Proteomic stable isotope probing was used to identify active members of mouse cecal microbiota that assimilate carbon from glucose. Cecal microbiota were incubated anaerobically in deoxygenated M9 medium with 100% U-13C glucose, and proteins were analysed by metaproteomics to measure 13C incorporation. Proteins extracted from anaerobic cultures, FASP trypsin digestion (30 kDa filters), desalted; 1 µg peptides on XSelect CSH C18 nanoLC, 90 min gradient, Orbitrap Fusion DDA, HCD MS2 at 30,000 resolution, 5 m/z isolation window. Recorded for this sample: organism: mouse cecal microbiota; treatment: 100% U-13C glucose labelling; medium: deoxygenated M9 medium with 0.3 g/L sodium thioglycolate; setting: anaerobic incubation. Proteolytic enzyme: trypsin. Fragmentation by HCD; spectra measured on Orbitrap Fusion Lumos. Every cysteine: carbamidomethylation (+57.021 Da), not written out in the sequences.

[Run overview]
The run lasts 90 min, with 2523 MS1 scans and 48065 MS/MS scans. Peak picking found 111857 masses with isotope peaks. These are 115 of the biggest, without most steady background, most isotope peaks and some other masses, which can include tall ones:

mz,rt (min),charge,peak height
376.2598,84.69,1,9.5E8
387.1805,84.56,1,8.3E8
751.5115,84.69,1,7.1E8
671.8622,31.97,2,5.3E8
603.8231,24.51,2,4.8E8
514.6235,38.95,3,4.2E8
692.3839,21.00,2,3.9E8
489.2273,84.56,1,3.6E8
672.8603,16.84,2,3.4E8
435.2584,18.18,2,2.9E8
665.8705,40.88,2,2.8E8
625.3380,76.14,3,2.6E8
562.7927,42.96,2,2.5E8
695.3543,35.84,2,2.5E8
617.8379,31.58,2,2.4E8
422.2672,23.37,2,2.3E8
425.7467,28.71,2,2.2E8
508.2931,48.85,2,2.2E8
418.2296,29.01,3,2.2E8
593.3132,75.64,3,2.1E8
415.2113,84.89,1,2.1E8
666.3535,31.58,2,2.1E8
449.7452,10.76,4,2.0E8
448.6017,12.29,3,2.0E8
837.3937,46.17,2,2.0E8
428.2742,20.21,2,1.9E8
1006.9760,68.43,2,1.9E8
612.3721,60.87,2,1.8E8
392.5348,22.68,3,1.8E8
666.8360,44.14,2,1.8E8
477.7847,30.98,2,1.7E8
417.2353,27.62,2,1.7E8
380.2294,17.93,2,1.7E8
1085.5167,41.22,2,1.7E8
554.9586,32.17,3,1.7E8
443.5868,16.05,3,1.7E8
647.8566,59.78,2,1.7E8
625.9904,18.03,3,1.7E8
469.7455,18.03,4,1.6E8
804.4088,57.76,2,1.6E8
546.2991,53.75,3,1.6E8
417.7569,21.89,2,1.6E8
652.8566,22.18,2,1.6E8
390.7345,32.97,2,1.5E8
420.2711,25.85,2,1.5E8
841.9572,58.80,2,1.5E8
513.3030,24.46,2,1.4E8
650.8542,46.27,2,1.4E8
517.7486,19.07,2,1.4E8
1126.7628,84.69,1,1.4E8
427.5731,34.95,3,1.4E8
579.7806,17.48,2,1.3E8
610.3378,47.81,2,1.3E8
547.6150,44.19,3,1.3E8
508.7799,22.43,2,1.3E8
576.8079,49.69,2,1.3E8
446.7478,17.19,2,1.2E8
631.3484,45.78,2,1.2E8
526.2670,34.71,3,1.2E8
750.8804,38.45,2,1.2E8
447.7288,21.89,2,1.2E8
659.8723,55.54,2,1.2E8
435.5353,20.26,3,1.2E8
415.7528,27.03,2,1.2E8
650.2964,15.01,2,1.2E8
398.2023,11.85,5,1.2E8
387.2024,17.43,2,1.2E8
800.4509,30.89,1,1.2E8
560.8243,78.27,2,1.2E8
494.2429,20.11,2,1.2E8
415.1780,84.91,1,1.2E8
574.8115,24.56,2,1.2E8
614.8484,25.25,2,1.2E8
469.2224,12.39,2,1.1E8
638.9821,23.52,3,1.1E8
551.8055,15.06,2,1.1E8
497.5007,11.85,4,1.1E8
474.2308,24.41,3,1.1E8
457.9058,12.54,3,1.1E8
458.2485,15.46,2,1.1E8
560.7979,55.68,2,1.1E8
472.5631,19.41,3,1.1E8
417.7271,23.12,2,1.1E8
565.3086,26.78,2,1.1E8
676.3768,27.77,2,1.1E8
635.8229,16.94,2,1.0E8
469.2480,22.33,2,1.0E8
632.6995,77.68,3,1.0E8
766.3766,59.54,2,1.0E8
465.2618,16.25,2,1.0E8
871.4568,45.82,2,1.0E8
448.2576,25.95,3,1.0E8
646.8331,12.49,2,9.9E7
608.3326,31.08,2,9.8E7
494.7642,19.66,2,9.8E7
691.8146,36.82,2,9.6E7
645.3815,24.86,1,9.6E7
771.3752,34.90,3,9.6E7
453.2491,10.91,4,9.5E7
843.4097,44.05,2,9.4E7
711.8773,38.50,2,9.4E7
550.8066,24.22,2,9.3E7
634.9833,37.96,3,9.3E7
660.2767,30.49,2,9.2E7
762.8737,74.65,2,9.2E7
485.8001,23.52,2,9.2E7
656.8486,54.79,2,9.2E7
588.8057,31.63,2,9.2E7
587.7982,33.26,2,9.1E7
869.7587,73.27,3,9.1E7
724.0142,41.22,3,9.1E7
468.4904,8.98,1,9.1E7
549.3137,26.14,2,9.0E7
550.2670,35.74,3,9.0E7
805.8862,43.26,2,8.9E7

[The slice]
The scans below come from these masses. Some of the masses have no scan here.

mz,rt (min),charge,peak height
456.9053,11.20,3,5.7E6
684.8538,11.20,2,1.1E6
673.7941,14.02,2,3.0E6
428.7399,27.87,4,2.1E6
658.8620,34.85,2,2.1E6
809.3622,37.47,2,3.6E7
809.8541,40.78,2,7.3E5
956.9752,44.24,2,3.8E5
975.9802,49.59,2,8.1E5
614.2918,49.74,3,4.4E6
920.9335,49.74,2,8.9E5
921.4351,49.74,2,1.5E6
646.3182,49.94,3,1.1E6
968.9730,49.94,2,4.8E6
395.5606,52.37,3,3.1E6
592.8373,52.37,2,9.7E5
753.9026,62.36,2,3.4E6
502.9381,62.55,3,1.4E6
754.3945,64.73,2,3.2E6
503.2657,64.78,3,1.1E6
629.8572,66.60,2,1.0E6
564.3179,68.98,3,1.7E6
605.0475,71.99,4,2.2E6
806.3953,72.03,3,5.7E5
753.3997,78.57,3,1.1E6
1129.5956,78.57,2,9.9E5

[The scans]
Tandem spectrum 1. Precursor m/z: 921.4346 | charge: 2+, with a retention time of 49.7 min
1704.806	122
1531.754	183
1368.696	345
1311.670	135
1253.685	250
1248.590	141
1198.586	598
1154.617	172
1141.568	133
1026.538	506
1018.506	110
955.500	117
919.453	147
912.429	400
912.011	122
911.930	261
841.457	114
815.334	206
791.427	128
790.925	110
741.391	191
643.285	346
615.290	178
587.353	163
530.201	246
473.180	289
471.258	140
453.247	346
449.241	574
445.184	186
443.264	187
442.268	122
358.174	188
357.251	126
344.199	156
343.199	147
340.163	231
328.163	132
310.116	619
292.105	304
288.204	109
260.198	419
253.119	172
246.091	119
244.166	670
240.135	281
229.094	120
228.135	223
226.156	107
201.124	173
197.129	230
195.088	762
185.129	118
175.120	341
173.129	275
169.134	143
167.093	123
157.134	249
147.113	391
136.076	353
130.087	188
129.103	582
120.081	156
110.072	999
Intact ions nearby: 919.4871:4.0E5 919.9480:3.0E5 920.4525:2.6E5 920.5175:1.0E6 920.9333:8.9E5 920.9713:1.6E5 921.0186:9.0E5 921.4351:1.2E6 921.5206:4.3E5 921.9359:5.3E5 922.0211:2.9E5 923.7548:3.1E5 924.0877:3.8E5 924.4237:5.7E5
Peak assignments: 110.072: imm. H, 136.076: imm. Y, 167.093: a2, 175.120: y1, 195.088: b2, 228.135: internal GLG, 288.204: y2, 292.105: b3-H2O, 310.116: b3, 445.184: a4, 473.180: b4, 530.201: b5, 615.290: a6, 643.285: b6, 815.334: b8, 841.457: y6, 911.930: p-H2O++, 912.429: p-NH3++, 955.500: y7, 1026.538: y8, 1141.568: y9, 1198.586: y10, 1311.670: y11, 1368.696: y12, 1531.754: y13
Shortlist:
- HGDYGLGDANYNYILR at M+1 (confidence 99%)

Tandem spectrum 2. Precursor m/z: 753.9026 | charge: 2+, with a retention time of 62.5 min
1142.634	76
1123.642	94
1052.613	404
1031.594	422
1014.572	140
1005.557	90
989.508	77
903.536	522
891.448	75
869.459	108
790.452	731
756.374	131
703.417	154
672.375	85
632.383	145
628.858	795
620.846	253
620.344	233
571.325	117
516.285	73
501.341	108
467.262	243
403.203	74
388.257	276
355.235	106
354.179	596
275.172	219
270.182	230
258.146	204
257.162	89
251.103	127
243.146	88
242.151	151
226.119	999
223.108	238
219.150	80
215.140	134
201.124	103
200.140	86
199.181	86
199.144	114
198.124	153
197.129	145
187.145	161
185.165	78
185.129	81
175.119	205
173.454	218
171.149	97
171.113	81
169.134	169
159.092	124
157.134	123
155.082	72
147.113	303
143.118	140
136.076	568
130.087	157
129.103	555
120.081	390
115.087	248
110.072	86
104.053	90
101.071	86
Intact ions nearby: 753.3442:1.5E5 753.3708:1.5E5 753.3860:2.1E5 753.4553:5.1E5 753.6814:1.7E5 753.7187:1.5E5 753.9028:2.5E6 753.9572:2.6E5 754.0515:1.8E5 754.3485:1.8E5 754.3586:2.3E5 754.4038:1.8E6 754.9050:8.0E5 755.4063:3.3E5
Peak assignments: 101.071: imm. Q, 104.053: imm. M, 129.103: y1-H2O, 130.087: y1-NH3, 136.076: imm. Y, 147.113: y1, 198.124: internal PQ-CO, 201.124: internal LS, 223.108: a2, 226.119: internal PQ, 242.151: internal QL, 251.103: b2, 257.162: y2-H2O, 258.146: y2-NH3, 275.172: y2, 354.179: internal PQQ, 355.235: internal ILQ, 388.257: y3, 403.203: internal LSAM, 467.262: internal PQQL, 501.341: y4, 571.325: y10-H2O++, 620.344: y11-NH3++, 620.846: y11-NH3++ isotope, 628.858: y11++, 632.383: y5, 672.375: y12++, 703.417: y6, 790.452: y7, 903.536: y8, 1014.572: y9-NH3, 1031.594: y9, 1142.634: y10-NH3
Shortlist:
- YSPQQLSAMILQK (confidence 99%)

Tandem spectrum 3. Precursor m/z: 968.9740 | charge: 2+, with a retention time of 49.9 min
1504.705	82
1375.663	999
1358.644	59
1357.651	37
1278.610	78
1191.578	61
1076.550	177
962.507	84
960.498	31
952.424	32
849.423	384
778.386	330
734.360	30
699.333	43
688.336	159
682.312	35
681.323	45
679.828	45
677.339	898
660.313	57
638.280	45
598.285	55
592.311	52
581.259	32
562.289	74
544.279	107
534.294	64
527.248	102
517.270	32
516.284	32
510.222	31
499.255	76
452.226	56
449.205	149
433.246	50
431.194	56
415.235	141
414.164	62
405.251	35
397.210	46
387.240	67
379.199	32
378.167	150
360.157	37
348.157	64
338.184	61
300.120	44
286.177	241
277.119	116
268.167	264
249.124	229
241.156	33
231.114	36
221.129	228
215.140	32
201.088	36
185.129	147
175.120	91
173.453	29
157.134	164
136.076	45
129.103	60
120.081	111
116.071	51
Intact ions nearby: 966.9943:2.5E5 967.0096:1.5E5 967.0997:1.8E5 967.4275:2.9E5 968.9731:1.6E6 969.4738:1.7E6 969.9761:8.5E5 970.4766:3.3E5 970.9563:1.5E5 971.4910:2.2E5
Peak assignments: 120.081: imm. F, 136.076: imm. Y, 157.134: a2, 175.120: y1, 185.129: b2, 215.140: internal LT, 221.129: internal TF-CO, 231.114: internal TF-H2O, 249.124: internal TF, 268.167: b3-H2O, 277.119: internal FE, 286.177: b3, 300.120: internal PSD, 338.184: y2, 360.157: internal TFE-H2O, 378.167: internal TFE, 405.251: a4, 414.164: internal PSDN, 415.235: b4-H2O, 433.246: b4, 452.226: y3, 527.248: internal PSDNL, 534.294: a5, 544.279: b5-H2O, 562.289: b5, 598.285: internal PSDNLA, 660.313: y5-NH3, 677.339: y5, 679.828: y12-NH3++, 688.336: y12++, 778.386: y6, 849.423: y7, 962.507: y8, 1076.550: y9, 1191.578: y10, 1278.610: y11, 1358.644: y12-NH3, 1375.663: y12, 1504.705: y13
Shortlist:
- ALTFEPSDNLATPQNYR (confidence 99%)

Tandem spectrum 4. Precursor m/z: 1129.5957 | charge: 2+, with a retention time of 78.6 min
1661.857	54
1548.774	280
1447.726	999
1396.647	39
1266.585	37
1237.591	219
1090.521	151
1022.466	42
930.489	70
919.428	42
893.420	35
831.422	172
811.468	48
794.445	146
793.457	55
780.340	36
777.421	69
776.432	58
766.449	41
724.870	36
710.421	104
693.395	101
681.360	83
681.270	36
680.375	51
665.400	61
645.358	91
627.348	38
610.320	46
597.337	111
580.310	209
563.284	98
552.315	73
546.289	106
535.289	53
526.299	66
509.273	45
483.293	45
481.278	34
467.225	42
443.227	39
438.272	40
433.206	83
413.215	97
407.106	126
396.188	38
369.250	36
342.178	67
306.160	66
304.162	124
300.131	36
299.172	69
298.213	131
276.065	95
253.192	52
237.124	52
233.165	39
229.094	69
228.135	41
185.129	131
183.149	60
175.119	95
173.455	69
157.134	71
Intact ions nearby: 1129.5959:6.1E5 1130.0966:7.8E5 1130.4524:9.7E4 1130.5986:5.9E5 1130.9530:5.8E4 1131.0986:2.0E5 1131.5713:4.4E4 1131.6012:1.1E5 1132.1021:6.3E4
Peak assignments: 157.134: a2, 175.119: y1, 185.129: b2, 228.135: internal NL, 229.094: internal NN, 298.213: b3, 299.172: internal LAN, 300.131: internal ANN, 304.162: y2, 342.178: internal NNL, 369.250: b4, 413.215: internal LANN, 433.206: y3, 443.227: internal NNLT, 483.293: b5, 546.289: y4, 580.310: b6-NH3, 597.337: b6, 627.348: y5-H2O, 645.358: y5, 693.395: b7-NH3, 710.421: b7, 793.457: b8-H2O, 794.445: b8-NH3, 811.468: b8, 831.422: y7, 930.489: y8, 1090.521: y9, 1237.591: y10, 1447.726: y12, 1548.774: y13, 1661.857: y14
Shortlist:
- LALANNLTPIFCVGEVLEER (confidence 99%)
Likely interfering peptide: CDMVDDEEMLELVEMDMR (2+), giving 276.065: b2, 306.160: y2, 407.106: b3, 681.270: y5, 780.340: y6, 893.420: y7, 1022.466: y8, 1266.585: y10

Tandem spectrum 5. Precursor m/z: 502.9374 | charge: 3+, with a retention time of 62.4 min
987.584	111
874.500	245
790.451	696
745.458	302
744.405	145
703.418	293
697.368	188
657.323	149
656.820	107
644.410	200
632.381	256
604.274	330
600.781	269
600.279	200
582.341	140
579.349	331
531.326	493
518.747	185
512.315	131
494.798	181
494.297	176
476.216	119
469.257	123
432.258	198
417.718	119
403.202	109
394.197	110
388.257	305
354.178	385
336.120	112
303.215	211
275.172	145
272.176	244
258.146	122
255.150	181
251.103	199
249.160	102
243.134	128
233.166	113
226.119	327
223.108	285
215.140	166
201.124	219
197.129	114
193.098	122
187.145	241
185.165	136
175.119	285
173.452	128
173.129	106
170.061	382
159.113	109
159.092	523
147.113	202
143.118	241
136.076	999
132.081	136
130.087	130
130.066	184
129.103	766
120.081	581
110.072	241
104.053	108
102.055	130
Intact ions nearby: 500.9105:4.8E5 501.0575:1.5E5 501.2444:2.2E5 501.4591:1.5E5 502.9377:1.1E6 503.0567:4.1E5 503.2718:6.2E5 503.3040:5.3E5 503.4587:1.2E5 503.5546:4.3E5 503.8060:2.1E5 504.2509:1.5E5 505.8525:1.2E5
Same neutral mass as scan 2, in a different charge state and at about the same time. Shared peaks include that scan's b2, y1, y2, y3, y5, y6 and y7.
Peak assignments: 104.053: imm. M, 129.103: y1-H2O, 130.087: y1-NH3, 136.076: imm. Y, 147.113: y1, 223.108: a2, 251.103: b2, 258.146: y2-NH3, 275.172: y2, 354.178: internal PQQ, 388.257: y3, 403.202: internal LSAM, 476.216: b4, 604.274: b5, 632.381: y5, 703.418: y6, 790.451: y7
Shortlist:
- YSPQQLSAMILQK (confidence 99%)

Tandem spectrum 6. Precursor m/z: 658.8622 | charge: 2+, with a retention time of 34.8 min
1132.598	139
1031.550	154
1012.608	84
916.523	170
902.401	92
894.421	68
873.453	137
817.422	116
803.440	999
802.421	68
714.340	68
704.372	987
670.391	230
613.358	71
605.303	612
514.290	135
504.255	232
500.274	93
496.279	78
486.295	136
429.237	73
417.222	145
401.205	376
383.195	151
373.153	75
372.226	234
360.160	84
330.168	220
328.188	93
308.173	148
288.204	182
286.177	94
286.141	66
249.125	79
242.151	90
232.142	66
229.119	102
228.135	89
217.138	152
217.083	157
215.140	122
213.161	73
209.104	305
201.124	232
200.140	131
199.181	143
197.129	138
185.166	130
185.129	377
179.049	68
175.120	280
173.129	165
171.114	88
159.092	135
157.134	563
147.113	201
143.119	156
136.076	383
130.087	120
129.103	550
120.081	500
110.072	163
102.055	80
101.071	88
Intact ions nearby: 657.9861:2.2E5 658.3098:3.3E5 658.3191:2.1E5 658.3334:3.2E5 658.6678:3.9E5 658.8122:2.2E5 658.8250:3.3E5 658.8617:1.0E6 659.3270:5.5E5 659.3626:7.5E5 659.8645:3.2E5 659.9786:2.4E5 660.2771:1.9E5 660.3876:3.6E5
Peak assignments: 157.134: a2, 173.129: internal VT-CO, 175.120: y1, 185.129: b2, 185.166: internal IV-CO, 197.129: internal LT-H2O, 201.124: internal VT, 213.161: internal IV, 215.140: internal LT, 217.083: internal TD, 229.119: internal DI, 286.177: b3, 328.188: internal DIV, 330.168: internal LTD, 383.195: b4-H2O, 401.205: b4, 417.222: y4, 429.237: internal TDIV, 486.295: a5, 496.279: b5-H2O, 504.255: y5, 514.290: b5, 605.303: y6, 613.358: b6, 704.372: y7, 803.440: y8, 916.523: y9, 1031.550: y10, 1132.598: y11
Shortlist:
- ALTDIVVTSGNAR (confidence 99%)

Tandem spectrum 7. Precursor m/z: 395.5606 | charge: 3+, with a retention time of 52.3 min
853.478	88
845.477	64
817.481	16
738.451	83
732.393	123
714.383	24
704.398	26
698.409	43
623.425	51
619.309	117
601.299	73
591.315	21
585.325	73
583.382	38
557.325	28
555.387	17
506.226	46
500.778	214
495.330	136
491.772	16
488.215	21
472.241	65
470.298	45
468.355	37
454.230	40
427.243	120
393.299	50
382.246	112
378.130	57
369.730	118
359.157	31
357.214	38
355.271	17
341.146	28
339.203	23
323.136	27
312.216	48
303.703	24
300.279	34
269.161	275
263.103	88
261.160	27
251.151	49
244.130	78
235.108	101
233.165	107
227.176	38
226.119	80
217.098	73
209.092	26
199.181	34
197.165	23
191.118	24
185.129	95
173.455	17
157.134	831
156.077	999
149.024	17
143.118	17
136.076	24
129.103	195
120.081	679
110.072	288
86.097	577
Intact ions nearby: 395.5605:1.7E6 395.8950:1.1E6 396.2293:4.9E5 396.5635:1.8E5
Peak assignments: 86.097: imm. L/I, 110.072: imm. H, 120.081: imm. F, 156.077: y1, 157.134: a2, 185.129: b2, 199.181: internal LI-CO, 227.176: internal LI, 233.165: internal LF-CO, 235.108: internal FD-CO, 244.130: internal DK, 251.151: y2-H2O, 261.160: internal LF, 263.103: internal FD, 269.161: y2, 303.703: y5-NH3++, 312.216: y5++, 355.271: internal KLI, 357.214: internal DKL, 359.157: internal DDK, 369.730: y6++, 378.130: internal FDD, 382.246: y3, 427.243: y7++, 468.355: internal KLIL, 470.298: internal DKLI, 472.241: internal DDKL, 491.772: y8-H2O++, 495.330: y4, 500.778: y8++, 506.226: internal FDDK, 557.325: y9++, 623.425: y5, 738.451: y6, 853.478: y7
Shortlist:
- ALFDDKLILH (confidence 99%)

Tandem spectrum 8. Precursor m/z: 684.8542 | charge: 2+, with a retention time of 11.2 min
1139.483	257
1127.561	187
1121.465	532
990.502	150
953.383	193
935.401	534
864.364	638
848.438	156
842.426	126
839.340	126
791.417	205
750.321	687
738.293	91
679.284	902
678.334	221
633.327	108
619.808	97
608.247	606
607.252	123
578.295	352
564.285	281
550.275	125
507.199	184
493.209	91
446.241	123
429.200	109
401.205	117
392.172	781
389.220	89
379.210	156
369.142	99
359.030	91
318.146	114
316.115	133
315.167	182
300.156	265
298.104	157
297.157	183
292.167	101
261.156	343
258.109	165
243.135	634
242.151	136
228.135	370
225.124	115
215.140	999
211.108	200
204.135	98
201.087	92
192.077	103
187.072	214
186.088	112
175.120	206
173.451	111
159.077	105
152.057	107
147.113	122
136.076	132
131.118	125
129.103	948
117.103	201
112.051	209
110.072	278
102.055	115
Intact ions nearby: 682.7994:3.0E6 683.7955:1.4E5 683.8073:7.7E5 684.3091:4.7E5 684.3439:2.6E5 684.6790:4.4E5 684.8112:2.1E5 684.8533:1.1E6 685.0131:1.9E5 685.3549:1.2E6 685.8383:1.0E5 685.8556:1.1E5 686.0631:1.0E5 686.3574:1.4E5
Peak assignments: 110.072: imm. H, 136.076: imm. Y, 225.124: b2-NH3, 242.151: b2, 261.156: y3, 379.210: b3, 564.285: y11++, 578.295: y6, 678.334: b6, 791.417: b7, 848.438: b8, 990.502: y10, 1127.561: y11
Shortlist:
- IQHNNAIGPYKGG (confidence 99%)

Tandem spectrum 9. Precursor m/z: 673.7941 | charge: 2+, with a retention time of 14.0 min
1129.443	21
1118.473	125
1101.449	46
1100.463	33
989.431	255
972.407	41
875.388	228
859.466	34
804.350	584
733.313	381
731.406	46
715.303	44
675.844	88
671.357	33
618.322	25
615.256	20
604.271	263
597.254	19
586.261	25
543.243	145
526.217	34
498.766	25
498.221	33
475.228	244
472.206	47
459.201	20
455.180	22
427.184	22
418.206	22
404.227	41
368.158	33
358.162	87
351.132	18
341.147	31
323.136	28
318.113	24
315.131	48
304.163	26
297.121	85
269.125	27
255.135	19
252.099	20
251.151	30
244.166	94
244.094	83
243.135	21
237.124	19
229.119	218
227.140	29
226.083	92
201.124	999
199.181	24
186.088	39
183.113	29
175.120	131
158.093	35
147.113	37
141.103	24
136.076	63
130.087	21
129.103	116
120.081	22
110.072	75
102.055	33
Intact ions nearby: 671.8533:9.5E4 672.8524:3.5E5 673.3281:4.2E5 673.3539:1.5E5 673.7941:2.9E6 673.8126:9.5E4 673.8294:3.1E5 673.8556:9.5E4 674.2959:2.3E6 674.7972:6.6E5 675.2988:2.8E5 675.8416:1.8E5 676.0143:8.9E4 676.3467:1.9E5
Peak assignments: 102.055: imm. E, 158.093: y1-NH3, 175.120: y1, 186.088: internal NA, 201.124: a2, 226.083: internal EN-H2O, 229.119: b2, 243.135: internal IE, 244.094: internal EN, 297.121: internal ENA-H2O, 304.163: y2, 315.131: internal ENA, 358.162: b3, 418.206: y3, 455.180: b4-NH3, 472.206: b4, 475.228: y4, 526.217: b5-NH3, 543.243: b5, 586.261: y5-H2O, 597.254: b6-NH3, 604.271: y5, 715.303: y6-H2O, 733.313: y6, 804.350: y7, 875.388: y8, 972.407: y9-NH3, 989.431: y9, 1100.463: y10-H2O, 1101.449: y10-NH3, 1118.473: y10
Shortlist:
- DIENAAEEGNER (confidence 99%)

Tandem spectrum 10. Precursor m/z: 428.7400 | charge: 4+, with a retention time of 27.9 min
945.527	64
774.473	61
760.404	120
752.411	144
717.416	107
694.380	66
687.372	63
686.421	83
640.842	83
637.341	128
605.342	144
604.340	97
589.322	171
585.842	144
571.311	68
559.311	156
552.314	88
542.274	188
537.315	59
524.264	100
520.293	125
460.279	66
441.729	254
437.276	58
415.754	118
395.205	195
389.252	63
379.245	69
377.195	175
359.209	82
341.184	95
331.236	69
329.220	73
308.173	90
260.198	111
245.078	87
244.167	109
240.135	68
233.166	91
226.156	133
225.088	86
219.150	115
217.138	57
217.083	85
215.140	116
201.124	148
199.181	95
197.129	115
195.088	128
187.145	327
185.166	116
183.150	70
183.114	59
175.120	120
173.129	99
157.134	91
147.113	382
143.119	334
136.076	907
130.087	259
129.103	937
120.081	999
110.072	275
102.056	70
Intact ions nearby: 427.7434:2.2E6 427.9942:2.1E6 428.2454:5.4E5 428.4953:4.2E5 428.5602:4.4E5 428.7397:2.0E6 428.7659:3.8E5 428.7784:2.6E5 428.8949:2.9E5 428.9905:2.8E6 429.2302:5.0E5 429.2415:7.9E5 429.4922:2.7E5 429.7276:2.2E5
Peak assignments: 102.056: imm. E, 110.072: imm. H, 120.081: imm. F, 129.103: y1-H2O, 130.087: y1-NH3, 147.113: y1, 173.129: internal IS-CO, 183.114: internal IS-H2O, 195.088: b2, 201.124: internal IS, 226.156: internal PK, 260.198: y2, 308.173: b3, 331.236: y3, 341.184: internal PKD, 359.209: y6++, 377.195: b4-H2O, 395.205: b4, 415.754: y7++, 441.729: b8++, 460.279: y4, 524.264: b5-H2O, 537.315: y9++, 542.274: b5, 571.311: y5-H2O, 585.842: y10++, 589.322: y5, 694.380: y12-NH3++, 717.416: y6, 945.527: y8
Shortlist:
- HGISFPKDIKEEALK (confidence 99%)

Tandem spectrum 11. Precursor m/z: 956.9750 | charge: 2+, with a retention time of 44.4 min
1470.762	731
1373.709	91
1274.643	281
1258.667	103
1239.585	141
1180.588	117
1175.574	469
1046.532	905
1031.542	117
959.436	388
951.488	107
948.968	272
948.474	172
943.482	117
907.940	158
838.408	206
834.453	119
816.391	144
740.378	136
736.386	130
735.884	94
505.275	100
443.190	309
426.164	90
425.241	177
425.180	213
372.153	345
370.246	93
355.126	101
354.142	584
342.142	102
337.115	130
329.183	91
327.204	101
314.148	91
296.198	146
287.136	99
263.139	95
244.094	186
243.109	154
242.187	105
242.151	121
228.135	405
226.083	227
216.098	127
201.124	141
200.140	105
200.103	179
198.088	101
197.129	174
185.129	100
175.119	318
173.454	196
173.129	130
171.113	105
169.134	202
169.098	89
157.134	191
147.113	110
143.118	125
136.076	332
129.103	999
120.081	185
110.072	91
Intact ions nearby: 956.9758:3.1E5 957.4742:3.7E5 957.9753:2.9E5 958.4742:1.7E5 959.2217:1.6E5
Peak assignments: 169.098: internal AP, 169.134: internal PV-CO, 173.129: internal VT-CO, 175.119: y1, 197.129: internal PV, 200.103: internal QA, 201.124: internal VT, 216.098: a2, 226.083: b2-H2O, 243.109: internal NQ, 244.094: b2, 296.198: internal PVV, 314.148: internal NQA, 329.183: internal VTGA, 354.142: b3-H2O, 355.126: b3-NH3, 372.153: b3, 425.180: b4-H2O, 425.241: internal PVVE, 426.164: b4-NH3, 443.190: b4, 505.275: y5, 735.884: y14++, 736.386: y14++ isotope, 834.453: y8, 1046.532: y10, 1175.574: y11, 1274.643: y12, 1373.709: y13, 1470.762: y14
Shortlist:
- ENQAPVVEPDMVVTGATR (confidence 99%)

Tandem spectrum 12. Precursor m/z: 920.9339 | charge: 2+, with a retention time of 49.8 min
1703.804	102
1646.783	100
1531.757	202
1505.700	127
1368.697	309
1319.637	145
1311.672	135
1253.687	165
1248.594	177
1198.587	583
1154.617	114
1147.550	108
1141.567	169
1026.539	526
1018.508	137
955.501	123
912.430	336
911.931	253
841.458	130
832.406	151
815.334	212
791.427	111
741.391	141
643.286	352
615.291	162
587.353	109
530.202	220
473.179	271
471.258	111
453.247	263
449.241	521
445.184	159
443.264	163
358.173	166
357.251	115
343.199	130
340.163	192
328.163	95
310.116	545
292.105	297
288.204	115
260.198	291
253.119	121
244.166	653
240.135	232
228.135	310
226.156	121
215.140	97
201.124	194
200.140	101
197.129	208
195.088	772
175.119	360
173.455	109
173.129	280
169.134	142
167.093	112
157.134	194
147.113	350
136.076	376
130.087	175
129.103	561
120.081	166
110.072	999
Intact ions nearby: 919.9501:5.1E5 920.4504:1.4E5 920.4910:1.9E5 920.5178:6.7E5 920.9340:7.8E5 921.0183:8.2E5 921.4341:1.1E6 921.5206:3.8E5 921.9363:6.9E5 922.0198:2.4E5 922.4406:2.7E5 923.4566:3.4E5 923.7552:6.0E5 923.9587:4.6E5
Peak assignments: 110.072: imm. H, 136.076: imm. Y, 167.093: a2, 175.119: y1, 195.088: b2, 228.135: internal GLG, 288.204: y2, 292.105: b3-H2O, 310.116: b3, 445.184: a4, 473.179: b4, 530.202: b5, 615.291: a6, 643.286: b6, 815.334: b8, 841.458: y6, 911.931: p-H2O++, 912.430: p-NH3++, 955.501: y7, 1026.539: y8, 1141.567: y9, 1198.587: y10, 1311.672: y11, 1368.697: y12, 1531.757: y13, 1646.783: y14, 1703.804: y15
Shortlist:
- HGDYGLGDANYNYILR (confidence 99%)

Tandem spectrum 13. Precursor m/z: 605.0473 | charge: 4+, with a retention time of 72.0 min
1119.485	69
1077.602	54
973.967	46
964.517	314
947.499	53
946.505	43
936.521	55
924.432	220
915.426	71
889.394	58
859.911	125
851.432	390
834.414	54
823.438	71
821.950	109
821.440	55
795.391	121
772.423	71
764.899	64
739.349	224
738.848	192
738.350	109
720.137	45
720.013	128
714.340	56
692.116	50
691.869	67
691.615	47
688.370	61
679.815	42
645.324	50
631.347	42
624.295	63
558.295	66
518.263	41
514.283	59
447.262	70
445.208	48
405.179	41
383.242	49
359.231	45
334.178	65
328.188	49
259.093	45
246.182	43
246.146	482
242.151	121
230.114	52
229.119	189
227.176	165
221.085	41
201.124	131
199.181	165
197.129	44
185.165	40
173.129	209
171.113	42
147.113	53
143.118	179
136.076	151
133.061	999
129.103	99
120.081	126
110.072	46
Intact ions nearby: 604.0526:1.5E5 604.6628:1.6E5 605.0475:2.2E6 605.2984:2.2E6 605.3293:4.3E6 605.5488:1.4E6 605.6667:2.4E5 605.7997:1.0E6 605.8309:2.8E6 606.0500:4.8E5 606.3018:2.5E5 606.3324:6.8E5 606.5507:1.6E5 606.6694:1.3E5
Peak assignments: 110.072: imm. H, 129.103: y1-H2O, 147.113: y1, 242.151: b3, 246.182: y2, 383.242: y3, 514.283: y4, 624.295: y10++, 645.324: y5, 679.815: y11-NH3++, 691.869: b13-NH3++, 738.848: y12++, 739.349: y12++ isotope, 764.899: b14++, 795.391: y13++, 859.911: y14++, 889.394: y7, 915.426: y15-H2O++, 924.432: y15++, 973.967: y16++, 1119.485: y9
Shortlist:
- AGIQTVEELTQKTEDEMMHVK (confidence 99%)

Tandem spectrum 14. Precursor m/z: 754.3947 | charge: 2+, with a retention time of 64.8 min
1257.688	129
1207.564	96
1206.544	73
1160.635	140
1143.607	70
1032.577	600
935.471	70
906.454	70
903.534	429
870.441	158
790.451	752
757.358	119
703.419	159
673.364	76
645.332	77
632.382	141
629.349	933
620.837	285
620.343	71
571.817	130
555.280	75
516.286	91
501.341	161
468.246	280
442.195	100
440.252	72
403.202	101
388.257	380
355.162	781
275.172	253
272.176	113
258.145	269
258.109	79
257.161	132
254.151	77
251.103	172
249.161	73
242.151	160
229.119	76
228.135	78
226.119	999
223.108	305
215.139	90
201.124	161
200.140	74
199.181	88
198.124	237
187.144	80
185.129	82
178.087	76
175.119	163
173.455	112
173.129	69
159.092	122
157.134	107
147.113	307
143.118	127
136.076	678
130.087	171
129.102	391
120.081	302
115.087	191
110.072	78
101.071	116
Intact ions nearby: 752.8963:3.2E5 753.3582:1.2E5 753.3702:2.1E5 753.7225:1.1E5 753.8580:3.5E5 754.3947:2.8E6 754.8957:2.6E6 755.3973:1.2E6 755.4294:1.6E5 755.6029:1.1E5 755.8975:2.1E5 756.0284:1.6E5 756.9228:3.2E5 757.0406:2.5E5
Against scan 2, the neutral mass is about 0.98 Da heavier. The peaks in common include that scan's y1, y2, y3, y4, y5, y6, y7 and y8. Shifted by that mass, divided by the ion's charge: that scan's y9 to 1032.577, y11++ to 629.349.
Peak assignments: 101.071: imm. Q, 129.102: y1-H2O, 130.087: y1-NH3, 136.076: imm. Y, 147.113: y1, 173.129: internal LS-CO, 198.124: internal PQ-CO, 201.124: internal LS, 223.108: a2, 226.119: internal PQ, 242.151: internal LQ, 251.103: b2, 257.161: y2-H2O, 258.109: internal QQ[Deamidated], 258.145: y2-NH3, 275.172: y2, 355.162: internal PQQ[Deamidated], 388.257: y3, 403.202: internal LSAM, 442.195: internal SPQQ[Deamidated], 468.246: internal PQQ[Deamidated]L, 501.341: y4, 555.280: internal PQQ[Deamidated]LS, 571.817: y10-H2O++, 620.343: y11-H2O++, 620.837: y11-NH3++, 629.349: y11++, 632.382: y5, 703.419: y6, 790.451: y7, 903.534: y8, 1032.577: y9, 1143.607: y10-NH3, 1160.635: y10, 1257.688: y11
Shortlist:
- YSPQQ[Deamidated]LSAMILQK (confidence 98%)

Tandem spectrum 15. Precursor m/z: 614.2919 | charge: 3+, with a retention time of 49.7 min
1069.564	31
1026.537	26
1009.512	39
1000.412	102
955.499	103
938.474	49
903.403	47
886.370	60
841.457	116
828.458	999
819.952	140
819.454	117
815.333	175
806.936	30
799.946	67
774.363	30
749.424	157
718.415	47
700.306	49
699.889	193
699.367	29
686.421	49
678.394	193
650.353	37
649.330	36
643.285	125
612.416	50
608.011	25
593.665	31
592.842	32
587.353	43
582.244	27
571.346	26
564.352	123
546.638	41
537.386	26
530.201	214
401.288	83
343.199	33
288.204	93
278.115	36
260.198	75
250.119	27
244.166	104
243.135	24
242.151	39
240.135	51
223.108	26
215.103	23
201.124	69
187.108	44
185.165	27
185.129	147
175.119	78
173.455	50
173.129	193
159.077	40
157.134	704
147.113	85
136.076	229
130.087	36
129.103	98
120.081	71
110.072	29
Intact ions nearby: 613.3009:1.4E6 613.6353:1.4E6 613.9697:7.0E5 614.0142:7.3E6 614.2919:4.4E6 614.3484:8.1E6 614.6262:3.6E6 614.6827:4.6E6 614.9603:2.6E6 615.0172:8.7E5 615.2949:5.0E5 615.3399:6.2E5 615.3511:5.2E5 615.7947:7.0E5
The same neutral mass as scan 12, in a different charge state and at about the same time. Recurring here: scan 12's b5, b6, b8, y1, y2, y6, y7 and y8.
Peak assignments: 110.072: imm. H, 136.076: imm. Y, 175.119: y1, 288.204: y2, 401.288: y3, 530.201: b5, 564.352: y4, 582.244: b11++, 643.285: b6, 678.394: y5, 700.306: b7, 815.333: b8, 841.457: y6, 886.370: b9, 938.474: y7-NH3, 955.499: y7, 1000.412: b10, 1009.512: y8-NH3, 1026.537: y8
Shortlist:
- HGDYGLGDANYNYILR (confidence 99%)
Likely interfering peptide: AIGTVVDRDNLVNNVLK (3+), giving 147.113: y1, 185.129: b2, 242.151: b3, 260.198: y2, 343.199: b4, 587.353: y5, 686.421: y6

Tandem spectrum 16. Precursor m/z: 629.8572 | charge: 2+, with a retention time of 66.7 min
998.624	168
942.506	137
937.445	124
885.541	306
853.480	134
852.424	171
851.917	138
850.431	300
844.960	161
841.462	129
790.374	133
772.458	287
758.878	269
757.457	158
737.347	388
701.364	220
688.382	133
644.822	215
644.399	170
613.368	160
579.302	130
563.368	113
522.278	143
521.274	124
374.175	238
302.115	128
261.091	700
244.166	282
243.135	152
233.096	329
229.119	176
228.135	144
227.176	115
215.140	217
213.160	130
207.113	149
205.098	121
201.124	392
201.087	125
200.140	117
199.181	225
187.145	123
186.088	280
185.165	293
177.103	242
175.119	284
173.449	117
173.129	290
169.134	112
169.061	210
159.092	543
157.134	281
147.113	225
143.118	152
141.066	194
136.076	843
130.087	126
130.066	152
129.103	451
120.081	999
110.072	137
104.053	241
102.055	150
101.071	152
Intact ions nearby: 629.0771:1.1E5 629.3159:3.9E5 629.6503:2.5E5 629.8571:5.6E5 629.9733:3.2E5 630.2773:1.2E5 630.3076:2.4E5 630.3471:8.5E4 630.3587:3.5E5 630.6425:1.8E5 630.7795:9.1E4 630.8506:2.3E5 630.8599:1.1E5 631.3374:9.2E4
Peak assignments: 101.071: imm. Q, 102.055: imm. E, 104.053: imm. M, 129.103: y1-H2O, 130.087: y1-NH3, 147.113: y1, 233.096: a2, 261.091: b2, 374.175: b3, 644.399: y6, 772.458: y7, 885.541: y8, 998.624: y9
Shortlist:
- MEILQIDGLVK (confidence 99%)

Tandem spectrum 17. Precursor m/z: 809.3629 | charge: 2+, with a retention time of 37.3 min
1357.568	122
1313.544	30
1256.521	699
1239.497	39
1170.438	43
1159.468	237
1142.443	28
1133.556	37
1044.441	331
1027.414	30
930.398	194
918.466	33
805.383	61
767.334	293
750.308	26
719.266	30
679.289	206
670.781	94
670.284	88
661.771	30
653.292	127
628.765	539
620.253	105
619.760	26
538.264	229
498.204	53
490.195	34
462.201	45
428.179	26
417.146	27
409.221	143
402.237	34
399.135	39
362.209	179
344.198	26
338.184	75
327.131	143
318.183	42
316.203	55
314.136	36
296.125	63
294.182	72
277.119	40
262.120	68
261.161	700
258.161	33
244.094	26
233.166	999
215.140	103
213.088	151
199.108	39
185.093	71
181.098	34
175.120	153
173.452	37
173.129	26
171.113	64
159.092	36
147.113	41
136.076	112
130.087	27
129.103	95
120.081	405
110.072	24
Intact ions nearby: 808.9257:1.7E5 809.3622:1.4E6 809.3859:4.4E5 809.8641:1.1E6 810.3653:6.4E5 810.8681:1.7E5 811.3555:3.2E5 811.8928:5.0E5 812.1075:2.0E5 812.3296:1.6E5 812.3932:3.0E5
Peak assignments: 120.081: imm. F, 136.076: imm. Y, 171.113: internal TP-CO, 175.120: y1, 181.098: internal TP-H2O, 185.093: internal PD-CO, 199.108: internal TP, 213.088: internal PD, 215.140: internal LT, 233.166: a2, 261.161: b2, 296.125: internal TPD-H2O, 314.136: internal TPD, 327.131: internal PDN, 338.184: y2, 344.198: b3-H2O, 362.209: b3, 409.221: y3, 428.179: internal TPDN, 490.195: internal PDNY, 538.264: y4, 619.760: y10-H2O++, 620.253: y10-NH3++, 628.765: y10++, 653.292: y5, 670.284: y11-H2O++, 670.781: y11-NH3++, 679.289: y11++, 719.266: internal PDNYND, 750.308: y6-NH3, 767.334: y6, 930.398: y7, 1027.414: y8-NH3, 1044.441: y8, 1142.443: y9-NH3, 1159.468: y9, 1239.497: y10-NH3, 1256.521: y10, 1357.568: y11
Shortlist:
- FLTPDNYNDEAYR (confidence 99%)

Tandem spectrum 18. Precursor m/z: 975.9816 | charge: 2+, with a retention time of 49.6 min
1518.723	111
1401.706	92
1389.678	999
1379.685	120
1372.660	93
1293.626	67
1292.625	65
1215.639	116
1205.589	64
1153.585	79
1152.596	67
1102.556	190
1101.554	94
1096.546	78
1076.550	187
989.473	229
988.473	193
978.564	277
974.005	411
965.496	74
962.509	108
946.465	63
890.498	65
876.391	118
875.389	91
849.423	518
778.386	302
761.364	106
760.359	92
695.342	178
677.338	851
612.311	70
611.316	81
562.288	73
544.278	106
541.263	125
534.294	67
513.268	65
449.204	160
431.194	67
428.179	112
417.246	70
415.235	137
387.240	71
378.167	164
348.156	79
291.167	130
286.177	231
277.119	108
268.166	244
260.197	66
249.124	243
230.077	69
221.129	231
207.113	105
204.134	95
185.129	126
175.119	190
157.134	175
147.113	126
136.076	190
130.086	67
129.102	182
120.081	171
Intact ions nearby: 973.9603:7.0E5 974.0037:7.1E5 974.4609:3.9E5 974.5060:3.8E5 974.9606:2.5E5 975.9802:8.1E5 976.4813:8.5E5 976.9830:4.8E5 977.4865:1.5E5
Peak assignments: nothing assigned
Shortlist: not identified

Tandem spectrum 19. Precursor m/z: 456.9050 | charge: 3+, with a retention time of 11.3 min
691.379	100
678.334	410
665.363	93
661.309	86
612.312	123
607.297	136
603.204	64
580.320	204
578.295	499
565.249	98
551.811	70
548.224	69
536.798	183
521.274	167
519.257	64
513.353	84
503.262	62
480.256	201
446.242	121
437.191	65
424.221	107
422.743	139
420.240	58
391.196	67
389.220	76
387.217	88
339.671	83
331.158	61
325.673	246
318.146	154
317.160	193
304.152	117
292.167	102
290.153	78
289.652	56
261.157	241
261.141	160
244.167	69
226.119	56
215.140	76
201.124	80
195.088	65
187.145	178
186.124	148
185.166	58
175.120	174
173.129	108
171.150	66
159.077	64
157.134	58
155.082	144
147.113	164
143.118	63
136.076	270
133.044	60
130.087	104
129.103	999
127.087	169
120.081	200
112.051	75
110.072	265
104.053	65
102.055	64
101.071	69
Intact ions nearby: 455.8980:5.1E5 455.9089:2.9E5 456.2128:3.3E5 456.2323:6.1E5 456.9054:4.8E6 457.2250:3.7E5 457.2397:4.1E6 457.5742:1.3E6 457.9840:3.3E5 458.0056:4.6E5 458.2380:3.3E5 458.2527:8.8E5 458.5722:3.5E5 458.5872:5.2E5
Same neutral mass as scan 8, in a different charge state and at about the same time. Shared peaks include that scan's b6, y3 and y6.
Peak assignments: 101.071: imm. Q, 110.072: imm. H, 136.076: imm. Y, 261.141: y5++, 261.157: y3, 289.652: y6++, 304.152: b5++, 318.146: internal GPY, 331.158: b6-NH3++, 339.671: b6++, 389.220: internal PYK, 424.221: y4, 437.191: internal HNNA, 446.242: internal GPYK, 521.274: y5, 578.295: y6, 607.297: b5, 661.309: b6-NH3, 678.334: b6, 691.379: y7
Shortlist:
- IQHNNAIGPYKGG (confidence 99%)

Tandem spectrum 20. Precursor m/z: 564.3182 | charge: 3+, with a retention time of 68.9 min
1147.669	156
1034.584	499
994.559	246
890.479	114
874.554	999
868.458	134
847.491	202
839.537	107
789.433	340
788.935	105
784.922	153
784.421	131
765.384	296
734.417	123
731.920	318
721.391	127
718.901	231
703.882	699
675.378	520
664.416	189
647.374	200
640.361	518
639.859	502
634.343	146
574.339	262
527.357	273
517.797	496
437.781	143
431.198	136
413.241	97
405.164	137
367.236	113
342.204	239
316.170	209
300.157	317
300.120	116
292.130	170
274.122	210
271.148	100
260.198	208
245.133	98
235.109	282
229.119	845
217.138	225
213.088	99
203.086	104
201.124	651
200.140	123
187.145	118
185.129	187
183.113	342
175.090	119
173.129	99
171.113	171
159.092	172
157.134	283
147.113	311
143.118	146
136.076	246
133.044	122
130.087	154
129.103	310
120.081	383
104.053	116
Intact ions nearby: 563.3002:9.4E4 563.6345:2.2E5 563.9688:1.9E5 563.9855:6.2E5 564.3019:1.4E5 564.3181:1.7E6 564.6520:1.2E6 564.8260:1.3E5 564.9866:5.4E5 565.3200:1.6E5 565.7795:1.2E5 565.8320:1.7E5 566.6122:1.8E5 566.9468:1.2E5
Peak assignments: 104.053: imm. M, 129.103: y1-H2O, 130.087: y1-NH3, 133.044: imm. C(cam), 147.113: y1, 157.134: internal IA-CO, 175.090: internal AM-CO, 185.129: internal IA, 187.145: y3++, 201.124: a2, 203.086: internal AM, 217.138: internal MI-CO, 229.119: b2, 245.133: internal MI, 260.198: y2, 274.122: internal IC, 300.157: internal DIA, 316.170: internal IAM, 342.204: b3, 405.164: internal MIC, 413.241: b4, 431.198: internal DIAM, 437.781: y8++, 517.797: y9++, 527.357: y5, 574.339: y10++, 639.859: y11++, 640.361: y11++ isotope, 664.416: y6, 675.378: y12++, 731.920: y13++, 789.433: y14++, 874.554: y8, 1034.584: y9, 1147.669: y10
Shortlist:
- LDIAMICPLHGPILK (confidence 99%)

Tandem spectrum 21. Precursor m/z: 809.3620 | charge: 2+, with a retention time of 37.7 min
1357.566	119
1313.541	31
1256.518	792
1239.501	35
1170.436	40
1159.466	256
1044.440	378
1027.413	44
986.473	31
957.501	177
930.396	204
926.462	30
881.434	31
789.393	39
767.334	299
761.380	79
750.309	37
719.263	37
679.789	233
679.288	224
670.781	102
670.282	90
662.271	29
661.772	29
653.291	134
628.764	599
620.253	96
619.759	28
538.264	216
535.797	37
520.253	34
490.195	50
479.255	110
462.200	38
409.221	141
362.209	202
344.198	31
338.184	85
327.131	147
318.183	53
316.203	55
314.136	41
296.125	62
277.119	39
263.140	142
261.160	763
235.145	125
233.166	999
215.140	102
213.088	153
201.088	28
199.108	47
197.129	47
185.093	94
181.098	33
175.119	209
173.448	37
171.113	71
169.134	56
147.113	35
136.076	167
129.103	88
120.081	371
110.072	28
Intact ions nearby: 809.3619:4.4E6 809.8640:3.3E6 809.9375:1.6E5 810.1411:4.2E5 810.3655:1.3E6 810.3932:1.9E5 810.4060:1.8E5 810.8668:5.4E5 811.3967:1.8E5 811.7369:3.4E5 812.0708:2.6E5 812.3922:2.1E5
The same precursor as scan 17 and at about the same time. The peaks in common include that scan's y6, y7, y8, y9, y10, y10++, y11 and y11++.
Peak assignments: 120.081: imm. F, 136.076: imm. Y, 171.113: internal TP-CO, 175.119: y1, 181.098: internal TP-H2O, 185.093: internal PD-CO, 197.129: internal LT-H2O, 199.108: internal TP, 201.088: internal EA, 213.088: internal PD, 215.140: internal LT, 233.166: a2, 261.160: b2, 296.125: internal TPD-H2O, 314.136: internal TPD, 327.131: internal PDN, 338.184: y2, 344.198: b3-H2O, 362.209: b3, 409.221: y3, 490.195: internal PDNY, 520.253: y4-H2O, 538.264: y4, 619.759: y10-H2O++, 620.253: y10-NH3++, 628.764: y10++, 653.291: y5, 670.282: y11-H2O++, 670.781: y11-NH3++, 679.288: y11++, 679.789: y11++ isotope, 719.263: internal PDNYND, 750.309: y6-NH3, 767.334: y6, 930.396: y7, 1027.413: y8-NH3, 1044.440: y8, 1159.466: y9, 1239.501: y10-NH3, 1256.518: y10, 1357.566: y11
Shortlist:
- FLTPDNYNDEAYR (confidence 99%)

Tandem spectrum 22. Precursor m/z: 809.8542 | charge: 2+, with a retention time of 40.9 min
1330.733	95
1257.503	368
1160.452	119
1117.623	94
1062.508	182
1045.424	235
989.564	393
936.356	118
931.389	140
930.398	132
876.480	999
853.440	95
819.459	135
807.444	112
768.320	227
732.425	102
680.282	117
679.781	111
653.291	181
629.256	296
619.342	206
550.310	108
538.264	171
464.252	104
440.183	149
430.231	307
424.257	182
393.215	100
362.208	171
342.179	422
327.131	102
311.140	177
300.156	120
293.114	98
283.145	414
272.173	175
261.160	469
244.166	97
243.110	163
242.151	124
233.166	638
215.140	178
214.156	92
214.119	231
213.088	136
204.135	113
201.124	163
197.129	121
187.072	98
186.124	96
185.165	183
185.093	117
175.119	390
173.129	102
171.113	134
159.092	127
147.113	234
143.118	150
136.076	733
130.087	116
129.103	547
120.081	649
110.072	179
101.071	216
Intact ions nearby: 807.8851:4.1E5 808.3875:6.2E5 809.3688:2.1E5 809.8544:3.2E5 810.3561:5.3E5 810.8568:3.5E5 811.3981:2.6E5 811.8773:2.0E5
Relative to scan 17, the neutral mass is about 0.98 Da heavier. Recurring here: that scan's b2, b3, y1, y4 and y5. Moved by the same mass: scan 17's y6 to 768.320, y7 to 931.389, y8 to 1045.424, y9 to 1160.452, y10 to 1257.503.
Peak assignments: 120.081: imm. F, 136.076: imm. Y, 175.119: y1, 233.166: a2, 261.160: b2, 327.131: internal PDN, 362.208: b3, 538.264: y4, 629.256: y10++, 653.291: y5, 679.781: y11++, 680.282: y11++ isotope, 768.320: y6, 931.389: y7, 1045.424: y8, 1160.452: y9, 1257.503: y10
Shortlist:
- FLTPDNYN[Deamidated]DEAYR (confidence 95%)
- FLTPDN[Deamidated]YNDEAYR (confidence 5%)

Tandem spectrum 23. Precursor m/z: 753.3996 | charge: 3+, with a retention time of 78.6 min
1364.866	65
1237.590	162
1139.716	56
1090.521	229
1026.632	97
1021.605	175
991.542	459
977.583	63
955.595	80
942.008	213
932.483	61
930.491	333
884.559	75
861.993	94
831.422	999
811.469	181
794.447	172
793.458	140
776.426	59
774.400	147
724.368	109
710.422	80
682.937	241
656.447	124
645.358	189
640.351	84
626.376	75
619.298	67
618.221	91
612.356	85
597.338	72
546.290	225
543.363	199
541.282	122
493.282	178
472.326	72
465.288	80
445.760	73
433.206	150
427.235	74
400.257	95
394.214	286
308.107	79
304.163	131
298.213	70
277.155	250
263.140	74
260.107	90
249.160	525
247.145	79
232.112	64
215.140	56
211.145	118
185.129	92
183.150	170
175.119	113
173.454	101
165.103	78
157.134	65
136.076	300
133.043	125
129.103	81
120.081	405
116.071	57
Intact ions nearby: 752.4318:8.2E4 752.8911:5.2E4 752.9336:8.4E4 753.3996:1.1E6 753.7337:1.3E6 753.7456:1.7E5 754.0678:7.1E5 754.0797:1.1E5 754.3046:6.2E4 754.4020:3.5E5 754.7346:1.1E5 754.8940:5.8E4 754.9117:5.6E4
The same neutral mass as scan 4, in a different charge state and at about the same time. Recurring here: that scan's y2, y3, y4, y5, y7, y8, y9 and y10.
Peak assignments: 120.081: imm. F, 133.043: imm. C(cam), 157.134: a2, 175.119: y1, 183.150: internal PI-CO, 185.129: b2, 211.145: internal PI, 215.140: internal LT, 232.112: internal CV-CO, 260.107: internal CV, 298.213: b3, 304.163: y2, 308.107: internal FC, 433.206: y3, 465.288: b5-H2O, 546.290: y4, 597.338: b6, 619.298: y10++, 645.358: y5, 710.422: b7, 724.368: y12++, 774.400: y6, 793.458: b8-H2O, 794.447: b8-NH3, 811.469: b8, 831.422: y7, 930.491: y8, 1021.605: b10, 1090.521: y9, 1237.590: y10
Shortlist:
- LALANNLTPIFCVGEVLEER (confidence 99%)

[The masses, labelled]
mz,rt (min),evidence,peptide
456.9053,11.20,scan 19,IQHNNAIGPYKGG
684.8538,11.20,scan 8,IQHNNAIGPYKGG
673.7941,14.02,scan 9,DIENAAEEGNER
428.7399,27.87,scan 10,HGISFPKDIKEEALK
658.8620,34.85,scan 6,ALTDIVVTSGNAR
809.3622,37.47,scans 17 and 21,FLTPDNYNDEAYR
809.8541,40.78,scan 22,FLTPDNYN[Deamidated]DEAYR (site uncertain)
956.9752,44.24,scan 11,ENQAPVVEPDMVVTGATR
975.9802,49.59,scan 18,unknown
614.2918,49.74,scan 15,HGDYGLGDANYNYILR
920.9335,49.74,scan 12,HGDYGLGDANYNYILR
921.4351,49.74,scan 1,HGDYGLGDANYNYILR at M+1
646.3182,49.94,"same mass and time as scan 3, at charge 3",ALTFEPSDNLATPQNYR
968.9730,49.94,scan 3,ALTFEPSDNLATPQNYR
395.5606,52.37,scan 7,ALFDDKLILH
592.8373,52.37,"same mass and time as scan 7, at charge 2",ALFDDKLILH
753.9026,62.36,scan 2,YSPQQLSAMILQK
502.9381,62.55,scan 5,YSPQQLSAMILQK
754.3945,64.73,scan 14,YSPQQ[Deamidated]LSAMILQK
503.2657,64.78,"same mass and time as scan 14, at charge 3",YSPQQ[Deamidated]LSAMILQK
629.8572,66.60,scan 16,MEILQIDGLVK
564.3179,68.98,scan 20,LDIAMICPLHGPILK
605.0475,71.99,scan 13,AGIQTVEELTQKTEDEMMHVK
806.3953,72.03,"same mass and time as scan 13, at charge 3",AGIQTVEELTQKTEDEMMHVK
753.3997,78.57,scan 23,LALANNLTPIFCVGEVLEER
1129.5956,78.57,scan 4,LALANNLTPIFCVGEVLEER